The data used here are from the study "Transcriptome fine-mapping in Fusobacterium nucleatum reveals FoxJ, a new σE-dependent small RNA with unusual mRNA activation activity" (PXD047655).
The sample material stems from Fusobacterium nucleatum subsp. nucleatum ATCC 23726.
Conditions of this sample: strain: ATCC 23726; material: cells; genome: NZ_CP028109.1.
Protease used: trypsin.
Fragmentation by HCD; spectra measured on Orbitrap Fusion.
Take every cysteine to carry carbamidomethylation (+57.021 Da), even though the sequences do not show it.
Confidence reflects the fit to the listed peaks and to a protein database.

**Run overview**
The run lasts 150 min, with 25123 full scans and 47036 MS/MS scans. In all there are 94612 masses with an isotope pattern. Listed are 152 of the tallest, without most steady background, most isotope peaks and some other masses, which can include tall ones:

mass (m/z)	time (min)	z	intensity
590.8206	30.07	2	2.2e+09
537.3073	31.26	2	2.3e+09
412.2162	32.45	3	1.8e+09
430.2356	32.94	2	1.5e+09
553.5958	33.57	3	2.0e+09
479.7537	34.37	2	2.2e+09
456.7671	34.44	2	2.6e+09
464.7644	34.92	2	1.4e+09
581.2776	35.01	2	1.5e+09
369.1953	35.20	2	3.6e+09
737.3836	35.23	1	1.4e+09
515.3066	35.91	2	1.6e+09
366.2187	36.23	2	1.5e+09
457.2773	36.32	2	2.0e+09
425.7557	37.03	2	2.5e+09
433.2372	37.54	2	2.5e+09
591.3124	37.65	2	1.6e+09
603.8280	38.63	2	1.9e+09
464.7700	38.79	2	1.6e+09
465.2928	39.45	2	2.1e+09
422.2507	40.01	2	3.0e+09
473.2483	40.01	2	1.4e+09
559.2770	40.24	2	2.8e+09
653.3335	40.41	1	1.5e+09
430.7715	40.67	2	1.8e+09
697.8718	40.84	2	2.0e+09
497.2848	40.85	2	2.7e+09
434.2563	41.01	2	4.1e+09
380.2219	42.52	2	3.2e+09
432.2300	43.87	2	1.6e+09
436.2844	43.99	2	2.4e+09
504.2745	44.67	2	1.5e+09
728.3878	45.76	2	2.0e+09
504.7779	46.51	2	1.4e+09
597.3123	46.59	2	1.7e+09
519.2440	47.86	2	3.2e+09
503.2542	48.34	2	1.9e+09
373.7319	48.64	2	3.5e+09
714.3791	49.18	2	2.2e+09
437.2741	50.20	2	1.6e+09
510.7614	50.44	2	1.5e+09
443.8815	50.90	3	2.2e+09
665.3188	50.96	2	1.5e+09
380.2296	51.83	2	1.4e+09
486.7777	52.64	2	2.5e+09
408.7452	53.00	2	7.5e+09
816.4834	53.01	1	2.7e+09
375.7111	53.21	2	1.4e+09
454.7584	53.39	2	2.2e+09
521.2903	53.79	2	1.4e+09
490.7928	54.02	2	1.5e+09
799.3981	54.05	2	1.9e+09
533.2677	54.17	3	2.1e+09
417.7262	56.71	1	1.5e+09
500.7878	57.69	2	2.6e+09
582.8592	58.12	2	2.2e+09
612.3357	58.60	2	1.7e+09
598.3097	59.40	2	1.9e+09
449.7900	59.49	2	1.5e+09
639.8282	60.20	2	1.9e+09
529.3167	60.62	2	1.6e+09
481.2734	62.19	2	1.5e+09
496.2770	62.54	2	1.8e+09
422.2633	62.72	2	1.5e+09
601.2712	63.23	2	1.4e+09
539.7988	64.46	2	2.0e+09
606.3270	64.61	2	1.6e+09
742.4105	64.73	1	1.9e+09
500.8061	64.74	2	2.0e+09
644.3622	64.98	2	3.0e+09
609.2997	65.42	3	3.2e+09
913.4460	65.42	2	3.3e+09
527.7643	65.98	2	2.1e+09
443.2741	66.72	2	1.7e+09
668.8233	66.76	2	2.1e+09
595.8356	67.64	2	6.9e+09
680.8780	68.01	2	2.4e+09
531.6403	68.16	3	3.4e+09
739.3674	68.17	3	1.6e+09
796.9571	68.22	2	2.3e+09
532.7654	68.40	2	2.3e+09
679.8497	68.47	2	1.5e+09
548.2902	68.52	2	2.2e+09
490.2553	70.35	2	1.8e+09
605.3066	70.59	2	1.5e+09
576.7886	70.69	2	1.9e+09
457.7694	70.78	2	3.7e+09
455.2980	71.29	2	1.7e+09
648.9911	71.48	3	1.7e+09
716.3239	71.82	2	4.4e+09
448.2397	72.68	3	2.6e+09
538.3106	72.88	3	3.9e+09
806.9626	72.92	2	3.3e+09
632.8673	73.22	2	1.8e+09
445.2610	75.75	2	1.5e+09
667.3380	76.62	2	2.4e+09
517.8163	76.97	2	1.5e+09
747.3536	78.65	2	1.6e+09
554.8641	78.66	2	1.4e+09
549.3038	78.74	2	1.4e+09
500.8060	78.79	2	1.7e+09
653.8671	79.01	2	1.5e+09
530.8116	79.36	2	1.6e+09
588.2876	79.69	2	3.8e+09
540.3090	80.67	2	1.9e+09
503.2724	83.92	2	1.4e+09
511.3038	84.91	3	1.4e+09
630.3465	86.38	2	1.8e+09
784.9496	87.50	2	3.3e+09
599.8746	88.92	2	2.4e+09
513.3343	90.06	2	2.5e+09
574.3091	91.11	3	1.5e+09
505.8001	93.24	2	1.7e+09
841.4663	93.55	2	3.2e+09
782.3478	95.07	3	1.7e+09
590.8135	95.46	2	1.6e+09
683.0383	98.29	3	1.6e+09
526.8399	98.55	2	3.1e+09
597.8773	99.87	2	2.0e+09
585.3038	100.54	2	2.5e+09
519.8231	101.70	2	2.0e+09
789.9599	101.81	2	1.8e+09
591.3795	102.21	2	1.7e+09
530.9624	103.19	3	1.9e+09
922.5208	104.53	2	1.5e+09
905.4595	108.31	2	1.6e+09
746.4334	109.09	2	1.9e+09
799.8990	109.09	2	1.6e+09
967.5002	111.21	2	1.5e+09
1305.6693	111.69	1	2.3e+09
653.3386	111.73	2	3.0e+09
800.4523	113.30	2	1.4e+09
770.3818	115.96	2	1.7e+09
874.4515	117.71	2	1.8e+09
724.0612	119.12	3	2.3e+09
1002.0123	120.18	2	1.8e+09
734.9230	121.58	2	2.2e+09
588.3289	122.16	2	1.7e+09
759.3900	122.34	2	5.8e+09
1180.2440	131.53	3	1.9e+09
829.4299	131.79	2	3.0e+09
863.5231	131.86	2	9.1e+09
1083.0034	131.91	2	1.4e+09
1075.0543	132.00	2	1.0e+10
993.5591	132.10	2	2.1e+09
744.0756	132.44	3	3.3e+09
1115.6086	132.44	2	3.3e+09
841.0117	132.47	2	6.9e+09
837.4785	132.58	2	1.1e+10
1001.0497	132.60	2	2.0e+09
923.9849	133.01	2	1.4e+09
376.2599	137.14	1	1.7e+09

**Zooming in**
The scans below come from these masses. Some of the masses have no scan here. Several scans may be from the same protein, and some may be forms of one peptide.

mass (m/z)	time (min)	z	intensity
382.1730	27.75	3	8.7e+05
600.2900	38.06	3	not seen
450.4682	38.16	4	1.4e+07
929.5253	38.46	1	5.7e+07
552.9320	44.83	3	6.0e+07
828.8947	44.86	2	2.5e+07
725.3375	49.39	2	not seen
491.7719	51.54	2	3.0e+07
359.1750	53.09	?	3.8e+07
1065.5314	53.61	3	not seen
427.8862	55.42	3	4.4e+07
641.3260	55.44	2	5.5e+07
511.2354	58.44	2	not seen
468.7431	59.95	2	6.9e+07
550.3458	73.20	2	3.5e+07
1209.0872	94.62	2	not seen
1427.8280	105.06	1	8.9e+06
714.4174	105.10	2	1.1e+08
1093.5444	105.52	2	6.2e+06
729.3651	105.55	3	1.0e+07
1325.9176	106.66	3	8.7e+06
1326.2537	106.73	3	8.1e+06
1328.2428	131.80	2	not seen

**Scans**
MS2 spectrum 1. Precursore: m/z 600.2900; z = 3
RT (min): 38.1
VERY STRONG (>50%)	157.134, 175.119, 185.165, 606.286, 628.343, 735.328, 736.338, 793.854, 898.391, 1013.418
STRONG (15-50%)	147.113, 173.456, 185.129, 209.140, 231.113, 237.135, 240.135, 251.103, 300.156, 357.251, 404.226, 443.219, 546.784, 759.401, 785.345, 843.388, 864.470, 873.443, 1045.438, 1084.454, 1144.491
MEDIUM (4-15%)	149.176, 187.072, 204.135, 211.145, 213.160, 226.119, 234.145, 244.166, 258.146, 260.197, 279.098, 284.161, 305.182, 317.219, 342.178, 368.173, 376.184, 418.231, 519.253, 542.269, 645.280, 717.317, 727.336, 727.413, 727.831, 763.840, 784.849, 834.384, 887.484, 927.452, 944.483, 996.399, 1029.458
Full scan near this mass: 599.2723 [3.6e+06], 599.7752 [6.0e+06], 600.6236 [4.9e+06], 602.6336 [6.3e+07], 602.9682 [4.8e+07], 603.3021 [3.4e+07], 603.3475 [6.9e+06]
Sequence: IVDGNRVPSSESDMHR [0.99]
Source protein: Putative L-ribulose-5-phosphate 4-epimerase (fucA, D5RDA7)
Interpreted peaks: {"175.119": "y1", "443.219": "y3", "645.280": "y5", "1045.438": "y9", "736.338": "y13²⁺", "793.854": "y14²⁺", "843.388": "y15²⁺", "213.160": "b2", "727.336": "y13-H2O²⁺", "727.831": "y13-NH3²⁺", "784.849": "y14-H2O²⁺", "785.345": "y14-NH3²⁺", "834.384": "y15-H2O²⁺", "185.165": "a2", "284.161": "internal VPS"}

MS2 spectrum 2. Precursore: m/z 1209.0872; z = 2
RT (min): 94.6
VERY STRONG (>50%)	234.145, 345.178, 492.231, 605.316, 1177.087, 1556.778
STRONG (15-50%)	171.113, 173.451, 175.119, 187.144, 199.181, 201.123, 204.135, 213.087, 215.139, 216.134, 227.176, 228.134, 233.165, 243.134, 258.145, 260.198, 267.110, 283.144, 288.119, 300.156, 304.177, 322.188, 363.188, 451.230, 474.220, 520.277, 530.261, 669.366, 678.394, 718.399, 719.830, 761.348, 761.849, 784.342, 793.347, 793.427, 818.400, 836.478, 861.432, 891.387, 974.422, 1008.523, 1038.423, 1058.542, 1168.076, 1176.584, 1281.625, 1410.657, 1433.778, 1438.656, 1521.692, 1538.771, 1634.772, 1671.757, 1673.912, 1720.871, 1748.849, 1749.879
Sequence: LGETFPERDTYEM(+15.99)ILLEESK isolated at M+1 [0.85] / IGETFPERDTYEM(+15.99)ILLEESK isolated at M+1 [0.05]
I/L variants: identical fragment masses.
Source protein: Peptidase C26 (HMPREF0397_1539, D5REA4)
Interpreted peaks (best match): {"234.145": "y2", "363.188": "y3", "492.231": "y4", "605.316": "y5", "718.399": "y6", "171.113": "b2", "300.156": "b3", "1438.656": "b12", "719.830": "b12²⁺", "793.347": "b13²⁺", "216.134": "y2-H2O", "345.178": "y3-H2O", "474.220": "y4-H2O", "530.261": "b5-H2O", "1521.692": "b13-CH4SO", "784.342": "b13-H2O²⁺", "1634.772": "b14-CH4SO", "1410.657": "a12", "1176.584": "prec-CH4SO²⁺", "288.119": "internal GET", "1177.087": "prec-CH4SO²⁺ iso1"}

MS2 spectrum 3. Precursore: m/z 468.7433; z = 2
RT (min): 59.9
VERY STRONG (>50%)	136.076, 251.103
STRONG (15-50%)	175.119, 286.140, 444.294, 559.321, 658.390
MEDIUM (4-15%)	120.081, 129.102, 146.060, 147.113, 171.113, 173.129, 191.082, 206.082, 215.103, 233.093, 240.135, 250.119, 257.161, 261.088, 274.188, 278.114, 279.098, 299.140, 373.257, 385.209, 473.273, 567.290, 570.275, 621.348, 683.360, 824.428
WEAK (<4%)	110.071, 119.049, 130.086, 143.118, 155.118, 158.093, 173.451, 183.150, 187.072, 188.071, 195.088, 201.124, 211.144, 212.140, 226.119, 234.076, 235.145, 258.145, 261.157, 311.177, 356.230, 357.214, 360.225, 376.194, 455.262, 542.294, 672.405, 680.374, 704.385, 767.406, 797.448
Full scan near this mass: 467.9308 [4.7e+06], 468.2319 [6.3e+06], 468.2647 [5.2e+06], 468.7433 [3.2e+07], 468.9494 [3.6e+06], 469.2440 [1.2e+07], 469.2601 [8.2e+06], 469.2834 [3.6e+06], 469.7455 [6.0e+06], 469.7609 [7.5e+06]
Sequence: DYVDAVVR [0.99]
Source protein: Peptidase C26 (HMPREF0397_1539, D5REA4)
Interpreted peaks: {"175.119": "y1", "274.188": "y2", "373.257": "y3", "444.294": "y4", "559.321": "y5", "658.390": "y6", "279.098": "b2", "158.093": "y1-NH3", "257.161": "y2-NH3", "356.230": "y3-NH3", "542.294": "y5-NH3", "261.088": "b2-H2O", "251.103": "a2", "143.118": "internal AV-CO", "171.113": "internal AV", "187.072": "internal DA", "215.103": "internal VD", "286.140": "internal VDA", "385.209": "internal VDAV", "136.076": "immonium Y"}

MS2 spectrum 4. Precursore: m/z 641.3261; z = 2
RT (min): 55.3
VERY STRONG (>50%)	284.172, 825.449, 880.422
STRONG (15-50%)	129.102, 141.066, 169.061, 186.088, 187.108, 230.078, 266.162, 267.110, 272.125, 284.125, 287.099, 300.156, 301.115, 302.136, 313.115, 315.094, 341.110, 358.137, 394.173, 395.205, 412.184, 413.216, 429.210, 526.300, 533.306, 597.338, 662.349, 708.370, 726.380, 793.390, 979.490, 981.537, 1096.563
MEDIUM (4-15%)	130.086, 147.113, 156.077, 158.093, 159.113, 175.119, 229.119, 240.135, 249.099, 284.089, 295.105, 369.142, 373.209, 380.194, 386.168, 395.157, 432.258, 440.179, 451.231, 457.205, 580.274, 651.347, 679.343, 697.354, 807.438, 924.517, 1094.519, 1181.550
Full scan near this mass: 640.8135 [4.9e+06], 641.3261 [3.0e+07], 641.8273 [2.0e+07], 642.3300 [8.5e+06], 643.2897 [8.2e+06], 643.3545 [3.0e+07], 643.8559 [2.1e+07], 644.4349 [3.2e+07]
Sequence: ANDGVVEAIEHK [0.99]
Source protein: Peptidase C26 (HMPREF0397_1539, D5REA4)
Interpreted peaks: {"147.113": "y1", "284.172": "y2", "413.216": "y3", "526.300": "y4", "597.338": "y5", "726.380": "y6", "825.449": "y7", "924.517": "y8", "981.537": "y9", "1096.563": "y10", "186.088": "b2", "301.115": "b3", "358.137": "b4", "457.205": "b5", "129.102": "y1-H2O", "130.086": "y1-NH3", "266.162": "y2-H2O", "395.205": "y3-H2O", "708.370": "y6-H2O", "807.438": "y7-H2O", "169.061": "b2-NH3", "284.089": "b3-NH3", "341.110": "b4-NH3", "440.179": "b5-NH3", "158.093": "a2", "429.210": "a5", "229.119": "internal VE", "230.078": "internal ND", "249.099": "internal EH-H2O", "267.110": "internal EH", "272.125": "internal DGV", "287.099": "internal NDG", "300.156": "internal VEA", "380.194": "internal IEH", "386.168": "internal NDGV", "451.231": "internal AIEH"}
Probable second peptide in the scan: VSDVSMETGSLR, 2+, precursor 640.81. Ions: y1 175.119, b2 187.108, b3 302.136, y4 432.258, y5 533.306, y6 662.349, y7 793.390, y8 880.422, y9 979.490, y10 1094.519, y11 1181.550

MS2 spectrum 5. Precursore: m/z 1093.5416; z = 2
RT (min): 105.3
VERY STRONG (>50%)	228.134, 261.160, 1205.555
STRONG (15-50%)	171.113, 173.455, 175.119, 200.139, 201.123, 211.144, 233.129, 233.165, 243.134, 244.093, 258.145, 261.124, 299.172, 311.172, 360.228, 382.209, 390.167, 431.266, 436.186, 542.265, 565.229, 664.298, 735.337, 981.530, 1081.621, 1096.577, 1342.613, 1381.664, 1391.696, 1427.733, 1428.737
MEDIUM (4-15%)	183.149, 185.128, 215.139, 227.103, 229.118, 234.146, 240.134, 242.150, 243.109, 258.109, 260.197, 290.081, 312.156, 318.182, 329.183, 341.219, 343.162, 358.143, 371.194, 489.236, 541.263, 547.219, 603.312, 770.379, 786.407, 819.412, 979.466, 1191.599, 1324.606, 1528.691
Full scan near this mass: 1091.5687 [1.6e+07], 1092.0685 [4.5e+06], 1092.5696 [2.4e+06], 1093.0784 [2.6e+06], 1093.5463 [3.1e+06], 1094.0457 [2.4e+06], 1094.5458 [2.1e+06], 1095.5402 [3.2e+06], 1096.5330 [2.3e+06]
Sequence: FLVAVQWHPEMLAVECEK [0.99]
Source protein: Peptidase C26 (HMPREF0397_1539, D5REA4)
Interpreted peaks: {"436.186": "y3", "565.229": "y4", "664.298": "y5", "735.337": "y6", "979.466": "y8", "1205.555": "y10", "1342.613": "y11", "1528.691": "y12", "261.160": "b2", "360.228": "b3", "431.266": "b4", "981.530": "b8", "258.145": "y2-H2O", "547.219": "y4-H2O", "1324.606": "y11-H2O", "233.165": "a2", "299.172": "internal AVQ", "358.143": "internal PEM", "542.265": "internal PEMLA"}

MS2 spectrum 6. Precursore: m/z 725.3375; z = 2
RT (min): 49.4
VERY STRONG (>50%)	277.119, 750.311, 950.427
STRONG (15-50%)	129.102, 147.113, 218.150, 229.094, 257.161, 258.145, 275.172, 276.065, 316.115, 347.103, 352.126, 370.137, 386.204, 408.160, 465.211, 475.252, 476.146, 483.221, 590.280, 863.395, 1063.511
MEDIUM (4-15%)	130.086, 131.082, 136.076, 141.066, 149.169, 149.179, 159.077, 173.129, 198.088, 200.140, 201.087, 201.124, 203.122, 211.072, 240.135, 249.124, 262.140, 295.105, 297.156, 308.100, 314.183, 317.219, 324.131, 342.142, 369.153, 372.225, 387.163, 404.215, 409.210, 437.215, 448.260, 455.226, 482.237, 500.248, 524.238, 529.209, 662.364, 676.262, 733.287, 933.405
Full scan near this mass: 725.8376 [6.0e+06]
Sequence: GTGGNISICDAEQK [0.99]
Source protein: Putative L-ribulose-5-phosphate 4-epimerase (fucA, D5RDA7)
Interpreted peaks: {"147.113": "y1", "275.172": "y2", "404.215": "y3", "475.252": "y4", "590.280": "y5", "750.311": "y6", "863.395": "y7", "950.427": "y8", "1063.511": "y9", "159.077": "b2", "387.163": "b5", "500.248": "b6", "129.102": "y1-H2O", "130.086": "y1-NH3", "257.161": "y2-H2O", "258.145": "y2-NH3", "386.204": "y3-H2O", "733.287": "y6-NH3", "933.405": "y8-NH3", "141.066": "b2-H2O", "198.088": "b3-H2O", "369.153": "b5-H2O", "370.137": "b5-NH3", "482.237": "b6-H2O", "483.221": "b6-NH3", "131.082": "a2", "173.129": "internal IS-CO", "201.087": "internal AE", "201.124": "internal IS", "229.094": "internal GGN", "276.065": "internal CD", "316.115": "internal DAE", "347.103": "internal CDA", "476.146": "internal CDAE"}

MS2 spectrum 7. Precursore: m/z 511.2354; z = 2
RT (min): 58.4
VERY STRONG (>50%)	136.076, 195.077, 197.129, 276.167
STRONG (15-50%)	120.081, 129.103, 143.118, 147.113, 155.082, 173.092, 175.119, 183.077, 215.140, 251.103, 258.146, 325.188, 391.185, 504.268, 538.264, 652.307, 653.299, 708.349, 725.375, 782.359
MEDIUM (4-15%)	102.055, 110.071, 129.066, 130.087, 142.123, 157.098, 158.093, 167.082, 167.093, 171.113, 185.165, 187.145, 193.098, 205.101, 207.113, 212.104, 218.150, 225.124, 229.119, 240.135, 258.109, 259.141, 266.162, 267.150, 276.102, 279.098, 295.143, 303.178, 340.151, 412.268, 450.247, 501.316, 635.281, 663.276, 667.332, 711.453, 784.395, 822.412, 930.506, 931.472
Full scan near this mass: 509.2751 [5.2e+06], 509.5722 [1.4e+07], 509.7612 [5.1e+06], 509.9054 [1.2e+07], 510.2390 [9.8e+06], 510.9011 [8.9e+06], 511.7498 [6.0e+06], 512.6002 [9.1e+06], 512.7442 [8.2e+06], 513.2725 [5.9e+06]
Sequence: no peptide assigned

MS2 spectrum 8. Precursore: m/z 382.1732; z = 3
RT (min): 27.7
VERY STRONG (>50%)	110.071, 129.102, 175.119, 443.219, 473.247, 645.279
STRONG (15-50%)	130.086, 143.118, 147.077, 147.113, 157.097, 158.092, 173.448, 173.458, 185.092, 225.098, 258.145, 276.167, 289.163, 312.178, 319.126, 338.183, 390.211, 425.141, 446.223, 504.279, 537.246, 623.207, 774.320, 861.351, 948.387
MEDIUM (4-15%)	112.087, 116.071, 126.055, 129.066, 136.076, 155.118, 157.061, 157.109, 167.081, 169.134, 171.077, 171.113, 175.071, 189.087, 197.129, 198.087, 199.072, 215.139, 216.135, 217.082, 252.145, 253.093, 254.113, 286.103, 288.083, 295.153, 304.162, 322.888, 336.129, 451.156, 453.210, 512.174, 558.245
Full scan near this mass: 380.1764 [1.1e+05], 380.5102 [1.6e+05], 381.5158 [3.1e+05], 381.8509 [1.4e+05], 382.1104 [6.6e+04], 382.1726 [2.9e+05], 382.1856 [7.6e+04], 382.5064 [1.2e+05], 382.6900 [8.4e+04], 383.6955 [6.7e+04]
Relative to scan 1, this peptide measures about 654.35 Da lighter. The peaks in common include scan 1's y1, y3 and y5.
Sequence: VPSSESDMHR [0.99]
Source protein: Putative L-ribulose-5-phosphate 4-epimerase (fucA, D5RDA7)
Interpreted peaks: {"175.119": "y1", "312.178": "y2", "443.219": "y3", "558.245": "y4", "645.279": "y5", "774.320": "y6", "861.351": "y7", "948.387": "y8", "197.129": "b2", "157.109": "y1-H2O", "158.092": "y1-NH3", "295.153": "y2-NH3", "169.134": "a2", "110.071": "immonium H", "112.087": "immonium R-NH3"}

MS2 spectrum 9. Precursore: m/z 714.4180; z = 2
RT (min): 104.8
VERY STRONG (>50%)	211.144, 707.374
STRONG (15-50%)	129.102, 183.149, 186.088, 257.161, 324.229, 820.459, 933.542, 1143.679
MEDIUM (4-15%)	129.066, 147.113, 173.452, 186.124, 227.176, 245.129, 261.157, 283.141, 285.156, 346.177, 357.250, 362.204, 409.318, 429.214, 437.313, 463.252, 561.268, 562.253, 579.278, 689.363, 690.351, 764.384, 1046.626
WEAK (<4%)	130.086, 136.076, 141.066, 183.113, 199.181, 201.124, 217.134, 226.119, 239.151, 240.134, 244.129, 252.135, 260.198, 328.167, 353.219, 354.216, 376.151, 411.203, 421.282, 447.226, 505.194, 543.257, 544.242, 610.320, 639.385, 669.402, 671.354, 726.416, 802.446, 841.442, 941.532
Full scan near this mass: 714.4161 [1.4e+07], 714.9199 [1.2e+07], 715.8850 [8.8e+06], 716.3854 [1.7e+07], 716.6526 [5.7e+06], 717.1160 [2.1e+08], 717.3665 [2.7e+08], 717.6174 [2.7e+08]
Sequence: AGGVPLIIPFTTNK [0.99]
Source protein: Peptidase C26 (HMPREF0397_1539, D5REA4)
Interpreted peaks: {"147.113": "y1", "261.157": "y2", "362.204": "y3", "463.252": "y4", "610.320": "y5", "707.374": "y6", "820.459": "y7", "933.542": "y8", "1046.626": "y9", "1143.679": "y10", "129.066": "b2", "186.088": "b3", "285.156": "b4", "129.102": "y1-H2O", "130.086": "y1-NH3", "244.129": "y2-NH3", "689.363": "y6-H2O", "690.351": "y6-NH3", "802.446": "y7-H2O", "257.161": "a4", "183.149": "internal PL-CO", "199.181": "internal LI-CO", "211.144": "internal PL", "217.134": "internal PF-CO", "227.176": "internal LI", "245.129": "internal PF", "324.229": "internal PLI", "328.167": "internal PFT-H2O", "346.177": "internal PFT", "437.313": "internal PLII", "447.226": "internal PFTT", "561.268": "internal PFTTN"}

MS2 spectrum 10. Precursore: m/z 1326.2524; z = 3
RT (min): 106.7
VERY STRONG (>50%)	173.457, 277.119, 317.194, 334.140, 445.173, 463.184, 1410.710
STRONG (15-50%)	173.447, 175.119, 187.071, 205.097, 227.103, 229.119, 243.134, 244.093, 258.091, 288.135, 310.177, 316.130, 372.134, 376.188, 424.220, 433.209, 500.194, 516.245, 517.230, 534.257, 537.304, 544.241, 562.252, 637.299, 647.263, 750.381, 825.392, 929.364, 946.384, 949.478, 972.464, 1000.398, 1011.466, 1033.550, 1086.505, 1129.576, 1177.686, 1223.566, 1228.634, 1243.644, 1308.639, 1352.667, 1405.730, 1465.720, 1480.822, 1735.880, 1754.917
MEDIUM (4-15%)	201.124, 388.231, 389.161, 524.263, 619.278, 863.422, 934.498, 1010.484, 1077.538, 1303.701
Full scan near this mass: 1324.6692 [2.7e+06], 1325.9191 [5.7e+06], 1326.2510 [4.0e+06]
Sequence: EGFEVLDFPCNQFGNQAPESNEEIHNFCQLNYK isolated at M+2 [0.65] / EGFEVLDFPCN(+0.98)QFGNQAPESNEEIHNFCQLNYK isolated at M+1 [0.10] / EGFEVLDFPCNQFGN(+0.98)QAPESNEEIHNFCQLNYK isolated at M+1 [0.10]
Deamidation and a 13C precursor both add about 1 Da.
Source protein: Glutathione peroxidase (gpo, D5RDH2)
Interpreted peaks (best match): {"310.177": "y2", "424.220": "y3", "537.304": "y4", "825.392": "y6", "972.464": "y7", "1086.505": "y8", "1223.566": "y9", "1011.466": "y16²⁺", "187.071": "b2", "334.140": "b3", "463.184": "b4", "562.252": "b5", "316.130": "b3-H2O", "445.173": "b4-H2O", "544.241": "b5-H2O", "534.257": "a5", "372.134": "internal PCN", "376.188": "internal FEV", "433.209": "internal GFEV", "500.194": "internal PCNQ", "647.263": "internal PCNQF"}

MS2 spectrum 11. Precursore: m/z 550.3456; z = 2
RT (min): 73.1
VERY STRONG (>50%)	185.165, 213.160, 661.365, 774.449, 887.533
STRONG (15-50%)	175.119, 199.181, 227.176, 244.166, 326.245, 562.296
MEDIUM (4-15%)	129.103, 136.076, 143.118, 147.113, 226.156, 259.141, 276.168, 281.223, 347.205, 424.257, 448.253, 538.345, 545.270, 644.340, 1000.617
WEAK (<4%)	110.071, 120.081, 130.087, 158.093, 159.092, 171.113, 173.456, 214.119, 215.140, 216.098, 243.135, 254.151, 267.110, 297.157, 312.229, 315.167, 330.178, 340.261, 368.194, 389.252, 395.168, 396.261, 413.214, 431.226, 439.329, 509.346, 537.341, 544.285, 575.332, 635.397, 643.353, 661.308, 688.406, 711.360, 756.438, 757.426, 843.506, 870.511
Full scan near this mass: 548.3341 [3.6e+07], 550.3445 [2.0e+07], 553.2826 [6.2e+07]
Sequence: VLLIVNTATR [0.99]
Source protein: Glutathione peroxidase (gpo, D5RDH2)
Interpreted peaks: {"175.119": "y1", "276.168": "y2", "347.205": "y3", "448.253": "y4", "562.296": "y5", "661.365": "y6", "774.449": "y7", "887.533": "y8", "1000.617": "y9", "213.160": "b2", "326.245": "b3", "439.329": "b4", "158.093": "y1-NH3", "259.141": "y2-NH3", "330.178": "y3-NH3", "431.226": "y4-NH3", "544.285": "y5-H2O", "545.270": "y5-NH3", "643.353": "y6-H2O", "644.340": "y6-NH3", "756.438": "y7-H2O", "757.426": "y7-NH3", "870.511": "y8-NH3", "185.165": "a2", "199.181": "internal LL-CO", "214.119": "internal VN", "216.098": "internal NT", "227.176": "internal LL", "297.157": "internal VNT-H2O", "315.167": "internal VNT", "340.261": "internal LLI"}

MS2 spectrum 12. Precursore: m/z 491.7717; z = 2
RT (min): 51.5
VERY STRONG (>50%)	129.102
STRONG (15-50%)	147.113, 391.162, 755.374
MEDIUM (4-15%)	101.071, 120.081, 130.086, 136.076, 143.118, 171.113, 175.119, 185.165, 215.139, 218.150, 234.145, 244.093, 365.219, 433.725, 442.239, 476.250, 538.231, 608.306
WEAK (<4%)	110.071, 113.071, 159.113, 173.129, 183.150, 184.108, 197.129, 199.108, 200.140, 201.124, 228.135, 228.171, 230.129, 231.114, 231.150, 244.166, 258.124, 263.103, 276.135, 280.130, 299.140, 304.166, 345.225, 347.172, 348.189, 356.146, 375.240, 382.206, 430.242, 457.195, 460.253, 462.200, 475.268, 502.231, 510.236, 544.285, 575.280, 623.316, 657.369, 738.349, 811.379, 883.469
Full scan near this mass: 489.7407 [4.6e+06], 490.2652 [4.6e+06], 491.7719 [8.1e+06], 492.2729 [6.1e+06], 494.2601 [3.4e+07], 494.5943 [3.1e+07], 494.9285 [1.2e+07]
Sequence: VKFDQFAK [0.99]
Source protein: Glutathione peroxidase (gpo, D5RDH2)
Interpreted peaks: {"147.113": "y1", "218.150": "y2", "365.219": "y3", "608.306": "y5", "755.374": "y6", "883.469": "y7", "442.239": "y7²⁺", "228.171": "b2", "375.240": "b3", "129.102": "y1-H2O", "130.086": "y1-NH3", "200.140": "y2-H2O", "201.124": "y2-NH3", "348.189": "y3-NH3", "475.268": "y4-H2O", "476.250": "y4-NH3", "738.349": "y6-NH3", "433.725": "y7-NH3²⁺", "347.172": "internal QFA", "391.162": "internal FDQ", "462.200": "internal DQFA", "538.231": "internal FDQF", "101.071": "immonium Q", "120.081": "immonium F"}

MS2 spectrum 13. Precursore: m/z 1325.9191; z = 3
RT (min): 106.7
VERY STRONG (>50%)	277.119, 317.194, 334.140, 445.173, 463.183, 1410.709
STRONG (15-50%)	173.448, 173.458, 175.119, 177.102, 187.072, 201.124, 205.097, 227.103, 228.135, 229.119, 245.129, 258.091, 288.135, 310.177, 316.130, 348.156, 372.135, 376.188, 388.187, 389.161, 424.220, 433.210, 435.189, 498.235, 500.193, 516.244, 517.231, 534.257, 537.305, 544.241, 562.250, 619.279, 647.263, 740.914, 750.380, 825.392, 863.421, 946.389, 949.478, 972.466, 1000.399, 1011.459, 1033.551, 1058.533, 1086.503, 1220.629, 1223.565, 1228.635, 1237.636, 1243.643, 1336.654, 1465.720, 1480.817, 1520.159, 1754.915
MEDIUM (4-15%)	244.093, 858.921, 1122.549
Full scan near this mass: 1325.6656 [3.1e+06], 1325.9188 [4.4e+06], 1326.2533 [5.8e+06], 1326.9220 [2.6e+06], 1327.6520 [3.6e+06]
Sequence: EGFEVLDFPCNQFGNQAPESNEEIHNFCQLNYK isolated at M+1 [0.30] / EGFEVLDFPCN(+0.98)QFGNQAPESNEEIHNFCQLNYK [0.25] / EGFEVLDFPCNQFGN(+0.98)QAPESNEEIHNFCQLNYK [0.20] / EGFEVLDFPCNQFGNQ(+0.98)APESNEEIHNFCQLNYK [0.05]
Deamidation and a 13C precursor both add about 1 Da.
Source protein: Glutathione peroxidase (gpo, D5RDH2)
Interpreted peaks (best match): {"310.177": "y2", "424.220": "y3", "537.305": "y4", "825.392": "y6", "972.466": "y7", "1086.503": "y8", "1223.565": "y9", "1336.654": "y10", "1011.459": "y16²⁺", "187.072": "b2", "334.140": "b3", "463.183": "b4", "562.250": "b5", "316.130": "b3-H2O", "445.173": "b4-H2O", "544.241": "b5-H2O", "435.189": "a4", "534.257": "a5", "372.135": "internal PCN", "376.188": "internal FEV", "433.210": "internal GFEV", "500.193": "internal PCNQ", "647.263": "internal PCNQF"}

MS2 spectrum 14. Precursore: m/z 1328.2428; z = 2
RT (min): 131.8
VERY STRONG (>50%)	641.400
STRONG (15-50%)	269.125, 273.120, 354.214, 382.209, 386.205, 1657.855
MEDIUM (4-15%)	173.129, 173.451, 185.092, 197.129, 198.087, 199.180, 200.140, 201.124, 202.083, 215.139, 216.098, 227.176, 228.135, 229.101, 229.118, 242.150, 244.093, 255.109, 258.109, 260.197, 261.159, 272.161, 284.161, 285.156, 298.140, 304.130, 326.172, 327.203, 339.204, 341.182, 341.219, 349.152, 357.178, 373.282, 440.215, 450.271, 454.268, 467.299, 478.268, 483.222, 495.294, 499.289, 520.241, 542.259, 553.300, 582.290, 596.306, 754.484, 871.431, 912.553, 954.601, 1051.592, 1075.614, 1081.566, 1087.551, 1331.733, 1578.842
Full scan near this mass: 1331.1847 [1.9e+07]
Sequence: GSQLINVAAGGTLYQDLSLIPGNILK [0.90]
Source protein: Peptidase C26 (HMPREF0397_1539, D5REA4)
Interpreted peaks: {"260.197": "y2", "373.282": "y3", "641.400": "y6", "754.484": "y7", "954.601": "y9", "273.120": "b3", "386.205": "b4", "499.289": "b5", "255.109": "b3-H2O", "596.306": "b6-NH3", "198.087": "internal GGT-H2O", "216.098": "internal GGT", "242.150": "internal VAA", "269.125": "internal PGN", "272.161": "internal GTL", "285.156": "internal NVA", "327.203": "internal INV", "341.219": "internal LIN", "357.178": "internal QDL", "382.209": "internal IPGN", "495.294": "internal PGNIL", "520.241": "internal LYQD"}

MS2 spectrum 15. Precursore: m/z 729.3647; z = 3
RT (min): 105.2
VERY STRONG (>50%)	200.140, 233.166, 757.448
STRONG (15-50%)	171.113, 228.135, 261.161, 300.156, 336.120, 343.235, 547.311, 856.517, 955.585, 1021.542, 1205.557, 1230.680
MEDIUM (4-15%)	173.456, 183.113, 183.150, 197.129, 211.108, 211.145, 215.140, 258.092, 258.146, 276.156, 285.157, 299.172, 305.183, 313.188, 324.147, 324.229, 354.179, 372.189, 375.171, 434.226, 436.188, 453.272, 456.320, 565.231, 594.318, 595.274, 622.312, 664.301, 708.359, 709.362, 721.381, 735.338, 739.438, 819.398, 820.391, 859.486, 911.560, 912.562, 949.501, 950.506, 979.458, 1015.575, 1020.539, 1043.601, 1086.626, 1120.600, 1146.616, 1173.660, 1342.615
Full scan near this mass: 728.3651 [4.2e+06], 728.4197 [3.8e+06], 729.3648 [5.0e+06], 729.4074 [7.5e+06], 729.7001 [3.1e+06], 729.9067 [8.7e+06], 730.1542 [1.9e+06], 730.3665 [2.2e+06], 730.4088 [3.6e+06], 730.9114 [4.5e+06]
The same neutral mass as scan 5, in a different charge state and at about the same time. Recurring here: that scan's b2, y3, y4, y5, y6, y8, y10 and y11.
Sequence: FLVAVQWHPEMLAVECEK [0.99]
Source protein: Peptidase C26 (HMPREF0397_1539, D5REA4)
Interpreted peaks: {"276.156": "y2", "436.188": "y3", "565.231": "y4", "664.301": "y5", "735.338": "y6", "979.458": "y8", "1205.557": "y10", "1342.615": "y11", "261.161": "b2", "258.146": "y2-H2O", "233.166": "a2", "299.172": "internal AVQ", "300.156": "internal AVE"}
Probable second peptide in the scan: NIGSMVVPILEGTK, 2+, precursor 729.41. Ions: b2 228.135, b3 285.157, y3 305.183, b4 372.189, y4 434.226, y5 547.311, y7 757.448, y8 856.517, y9 955.585, y10 1086.626, y11 1173.660, y12 1230.680

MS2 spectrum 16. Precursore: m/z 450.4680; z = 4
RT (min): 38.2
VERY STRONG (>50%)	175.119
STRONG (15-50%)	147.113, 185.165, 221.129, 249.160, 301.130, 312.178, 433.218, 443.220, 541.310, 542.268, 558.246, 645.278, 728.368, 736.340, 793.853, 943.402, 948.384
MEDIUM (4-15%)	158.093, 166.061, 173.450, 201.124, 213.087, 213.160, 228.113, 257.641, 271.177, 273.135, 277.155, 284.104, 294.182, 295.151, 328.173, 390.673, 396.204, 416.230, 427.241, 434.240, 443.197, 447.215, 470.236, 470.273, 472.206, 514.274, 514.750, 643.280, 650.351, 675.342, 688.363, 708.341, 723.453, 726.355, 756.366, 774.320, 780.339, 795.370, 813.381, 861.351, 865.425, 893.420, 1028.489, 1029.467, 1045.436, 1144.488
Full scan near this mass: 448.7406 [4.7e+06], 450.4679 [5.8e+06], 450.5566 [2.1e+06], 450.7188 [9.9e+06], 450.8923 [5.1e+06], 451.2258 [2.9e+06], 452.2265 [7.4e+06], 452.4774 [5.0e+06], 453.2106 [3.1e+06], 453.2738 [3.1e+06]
The same neutral mass as scan 1, in a different charge state and at about the same time. Shared peaks include scan 1's b2, y1, y3, y5, y9, y13²⁺ and y14²⁺.
Sequence: IVDGNRVPSSESDMHR [0.99]
Source protein: Putative L-ribulose-5-phosphate 4-epimerase (fucA, D5RDA7)
Interpreted peaks: {"175.119": "y1", "312.178": "y2", "443.220": "y3", "558.246": "y4", "645.278": "y5", "774.320": "y6", "861.351": "y7", "948.384": "y8", "1045.436": "y9", "736.340": "y13²⁺", "793.853": "y14²⁺", "213.160": "b2", "158.093": "y1-NH3", "295.151": "y2-NH3", "185.165": "a2", "328.173": "internal GNR", "427.241": "internal GNRV", "443.197": "internal DGNR"}

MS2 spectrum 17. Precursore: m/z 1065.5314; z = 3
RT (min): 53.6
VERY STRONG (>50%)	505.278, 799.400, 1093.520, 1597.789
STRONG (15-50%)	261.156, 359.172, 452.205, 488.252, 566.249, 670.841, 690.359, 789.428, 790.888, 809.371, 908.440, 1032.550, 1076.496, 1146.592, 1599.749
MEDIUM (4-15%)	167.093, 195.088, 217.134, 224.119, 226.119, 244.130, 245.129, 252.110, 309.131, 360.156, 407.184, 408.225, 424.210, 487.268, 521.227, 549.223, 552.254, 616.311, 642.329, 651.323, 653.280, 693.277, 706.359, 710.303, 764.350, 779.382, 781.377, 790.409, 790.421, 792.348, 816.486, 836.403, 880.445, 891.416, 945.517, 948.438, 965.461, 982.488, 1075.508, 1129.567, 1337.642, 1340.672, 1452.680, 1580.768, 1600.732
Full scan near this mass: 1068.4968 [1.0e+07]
Sequence: not identified

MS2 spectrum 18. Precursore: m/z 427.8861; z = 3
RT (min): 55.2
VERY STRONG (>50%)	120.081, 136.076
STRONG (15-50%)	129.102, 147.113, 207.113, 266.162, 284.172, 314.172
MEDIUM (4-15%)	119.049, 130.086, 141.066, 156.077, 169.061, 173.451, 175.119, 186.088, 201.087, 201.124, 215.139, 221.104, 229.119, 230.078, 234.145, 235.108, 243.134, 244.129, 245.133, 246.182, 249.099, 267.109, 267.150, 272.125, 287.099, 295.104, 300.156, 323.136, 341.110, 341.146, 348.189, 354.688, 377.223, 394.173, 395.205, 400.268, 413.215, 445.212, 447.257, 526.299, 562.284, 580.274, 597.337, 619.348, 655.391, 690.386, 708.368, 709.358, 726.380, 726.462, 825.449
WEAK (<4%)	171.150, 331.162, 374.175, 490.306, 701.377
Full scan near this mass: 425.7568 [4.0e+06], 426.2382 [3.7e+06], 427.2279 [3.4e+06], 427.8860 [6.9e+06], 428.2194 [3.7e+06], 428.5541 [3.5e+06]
Same neutral mass as scan 4, in a different charge state and at about the same time. The peaks in common include that scan's b2, y1, y2, y3, y4, y5, y6 and y7.
Sequence: ANDGVVEAIEHK [0.99]
Source protein: Peptidase C26 (HMPREF0397_1539, D5REA4)
Interpreted peaks: {"147.113": "y1", "284.172": "y2", "413.215": "y3", "207.113": "y3²⁺", "526.299": "y4", "597.337": "y5", "726.380": "y6", "825.449": "y7", "186.088": "b2", "129.102": "y1-H2O", "130.086": "y1-NH3", "266.162": "y2-H2O", "395.205": "y3-H2O", "708.368": "y6-H2O", "709.358": "y6-NH3", "354.688": "y6-H2O²⁺", "169.061": "b2-NH3", "341.110": "b4-NH3", "272.125": "internal DGV", "287.099": "internal NDG", "300.156": "internal VEA", "314.172": "internal EAI"}
Probable second peptide in the scan: YAELMVK, 2+, precursor 427.23. Ions: b2 235.108, y2 246.182, y3 377.223, y4 490.306, y5 619.348, y6 690.386

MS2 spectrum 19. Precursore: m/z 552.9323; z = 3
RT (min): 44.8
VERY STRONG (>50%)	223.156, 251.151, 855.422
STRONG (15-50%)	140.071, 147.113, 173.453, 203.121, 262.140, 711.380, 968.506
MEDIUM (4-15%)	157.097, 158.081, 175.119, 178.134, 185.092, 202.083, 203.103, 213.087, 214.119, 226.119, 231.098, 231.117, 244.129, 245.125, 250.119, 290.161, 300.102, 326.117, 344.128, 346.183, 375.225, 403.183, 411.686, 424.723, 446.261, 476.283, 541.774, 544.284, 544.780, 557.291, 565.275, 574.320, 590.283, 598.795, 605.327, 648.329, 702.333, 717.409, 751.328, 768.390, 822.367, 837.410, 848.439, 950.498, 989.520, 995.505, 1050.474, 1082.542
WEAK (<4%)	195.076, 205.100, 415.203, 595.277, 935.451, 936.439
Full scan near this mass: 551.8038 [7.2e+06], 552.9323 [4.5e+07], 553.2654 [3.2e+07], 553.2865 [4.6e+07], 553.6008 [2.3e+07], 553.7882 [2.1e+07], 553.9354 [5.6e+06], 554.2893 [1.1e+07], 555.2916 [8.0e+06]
Sequence: ETMVNSFHHQAIDK [0.85] / ETMVNSFHHQALDK [0.15]
I/L variants: identical fragment masses.
Source protein: Peptidase C26 (HMPREF0397_1539, D5REA4)
Interpreted peaks (best match): {"147.113": "y1", "262.140": "y2", "375.225": "y3", "446.261": "y4", "574.320": "y5", "711.380": "y6", "848.439": "y7", "424.723": "y7²⁺", "995.505": "y8", "1082.542": "y9", "541.774": "y9²⁺", "598.795": "y10²⁺", "648.329": "y11²⁺", "231.098": "b2", "244.129": "y2-H2O", "557.291": "y5-NH3", "590.283": "y10-NH3²⁺", "213.087": "b2-H2O", "344.128": "b3-H2O", "203.103": "a2", "403.183": "internal HHQ"}
Probable second peptide in the scan: HLSYETISR, 2+, precursor 553.29. Ions: y1 175.119, b2 251.151, y4 476.283, y5 605.327, y6 768.390, y7 855.422, y8 968.506

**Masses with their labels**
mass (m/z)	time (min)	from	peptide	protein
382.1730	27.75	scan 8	VPSSESDMHR	fucA
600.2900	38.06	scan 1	IVDGNRVPSSESDMHR	fucA
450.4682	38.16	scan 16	IVDGNRVPSSESDMHR	fucA
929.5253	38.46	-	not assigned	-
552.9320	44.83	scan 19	ETMVNSFHHQAIDK	Peptidase C26 (D5REA4)
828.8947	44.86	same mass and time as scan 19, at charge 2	ETMVNSFHHQAIDK	Peptidase C26 (D5REA4)
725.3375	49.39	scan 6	GTGGNISICDAEQK	fucA
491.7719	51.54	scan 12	VKFDQFAK	gpo
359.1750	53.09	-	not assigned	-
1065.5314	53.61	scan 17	not assigned	-
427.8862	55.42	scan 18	ANDGVVEAIEHK	Peptidase C26 (D5REA4)
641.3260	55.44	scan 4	ANDGVVEAIEHK	Peptidase C26 (D5REA4)
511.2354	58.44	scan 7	not assigned	-
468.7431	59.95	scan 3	DYVDAVVR	Peptidase C26 (D5REA4)
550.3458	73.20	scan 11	VLLIVNTATR	gpo
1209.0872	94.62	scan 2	LGETFPERDTYEM(+15.99)ILLEESK isolated at M+1	Peptidase C26 (D5REA4)
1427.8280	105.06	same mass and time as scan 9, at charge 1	AGGVPLIIPFTTNK	Peptidase C26 (D5REA4)
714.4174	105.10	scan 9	AGGVPLIIPFTTNK	Peptidase C26 (D5REA4)
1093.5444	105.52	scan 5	FLVAVQWHPEMLAVECEK	Peptidase C26 (D5REA4)
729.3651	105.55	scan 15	FLVAVQWHPEMLAVECEK	Peptidase C26 (D5REA4)
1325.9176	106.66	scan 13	EGFEVLDFPCNQFGNQAPESNEEIHNFCQLNYK isolated at M+1 (uncertain)	gpo
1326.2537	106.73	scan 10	EGFEVLDFPCNQFGNQAPESNEEIHNFCQLNYK isolated at M+2 (uncertain)	gpo
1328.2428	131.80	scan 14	GSQLINVAAGGTLYQDLSLIPGNILK	Peptidase C26 (D5REA4)

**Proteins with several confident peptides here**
- Scans 1, 6, 8 and 16: 3 peptides of Putative L-ribulose-5-phosphate 4-epimerase (fucA, D5RDA7). These scans cover residues 25-38 and 67-82 of its 222 residues.
- Scans 2, 3, 4, 5, 9, 14, 15, 18 and 19: 7 peptides of Peptidase C26 (HMPREF0397_1539, D5REA4). These scans cover residues 32-53, 87-106, 118-143, 172-185, 196-207 and 211-228 of its 243 residues.
- Scans 10, 11, 12 and 13: 3 peptides of Glutathione peroxidase (gpo, D5RDH2). These scans cover residues 25-34 and 54-94 of its 183 residues.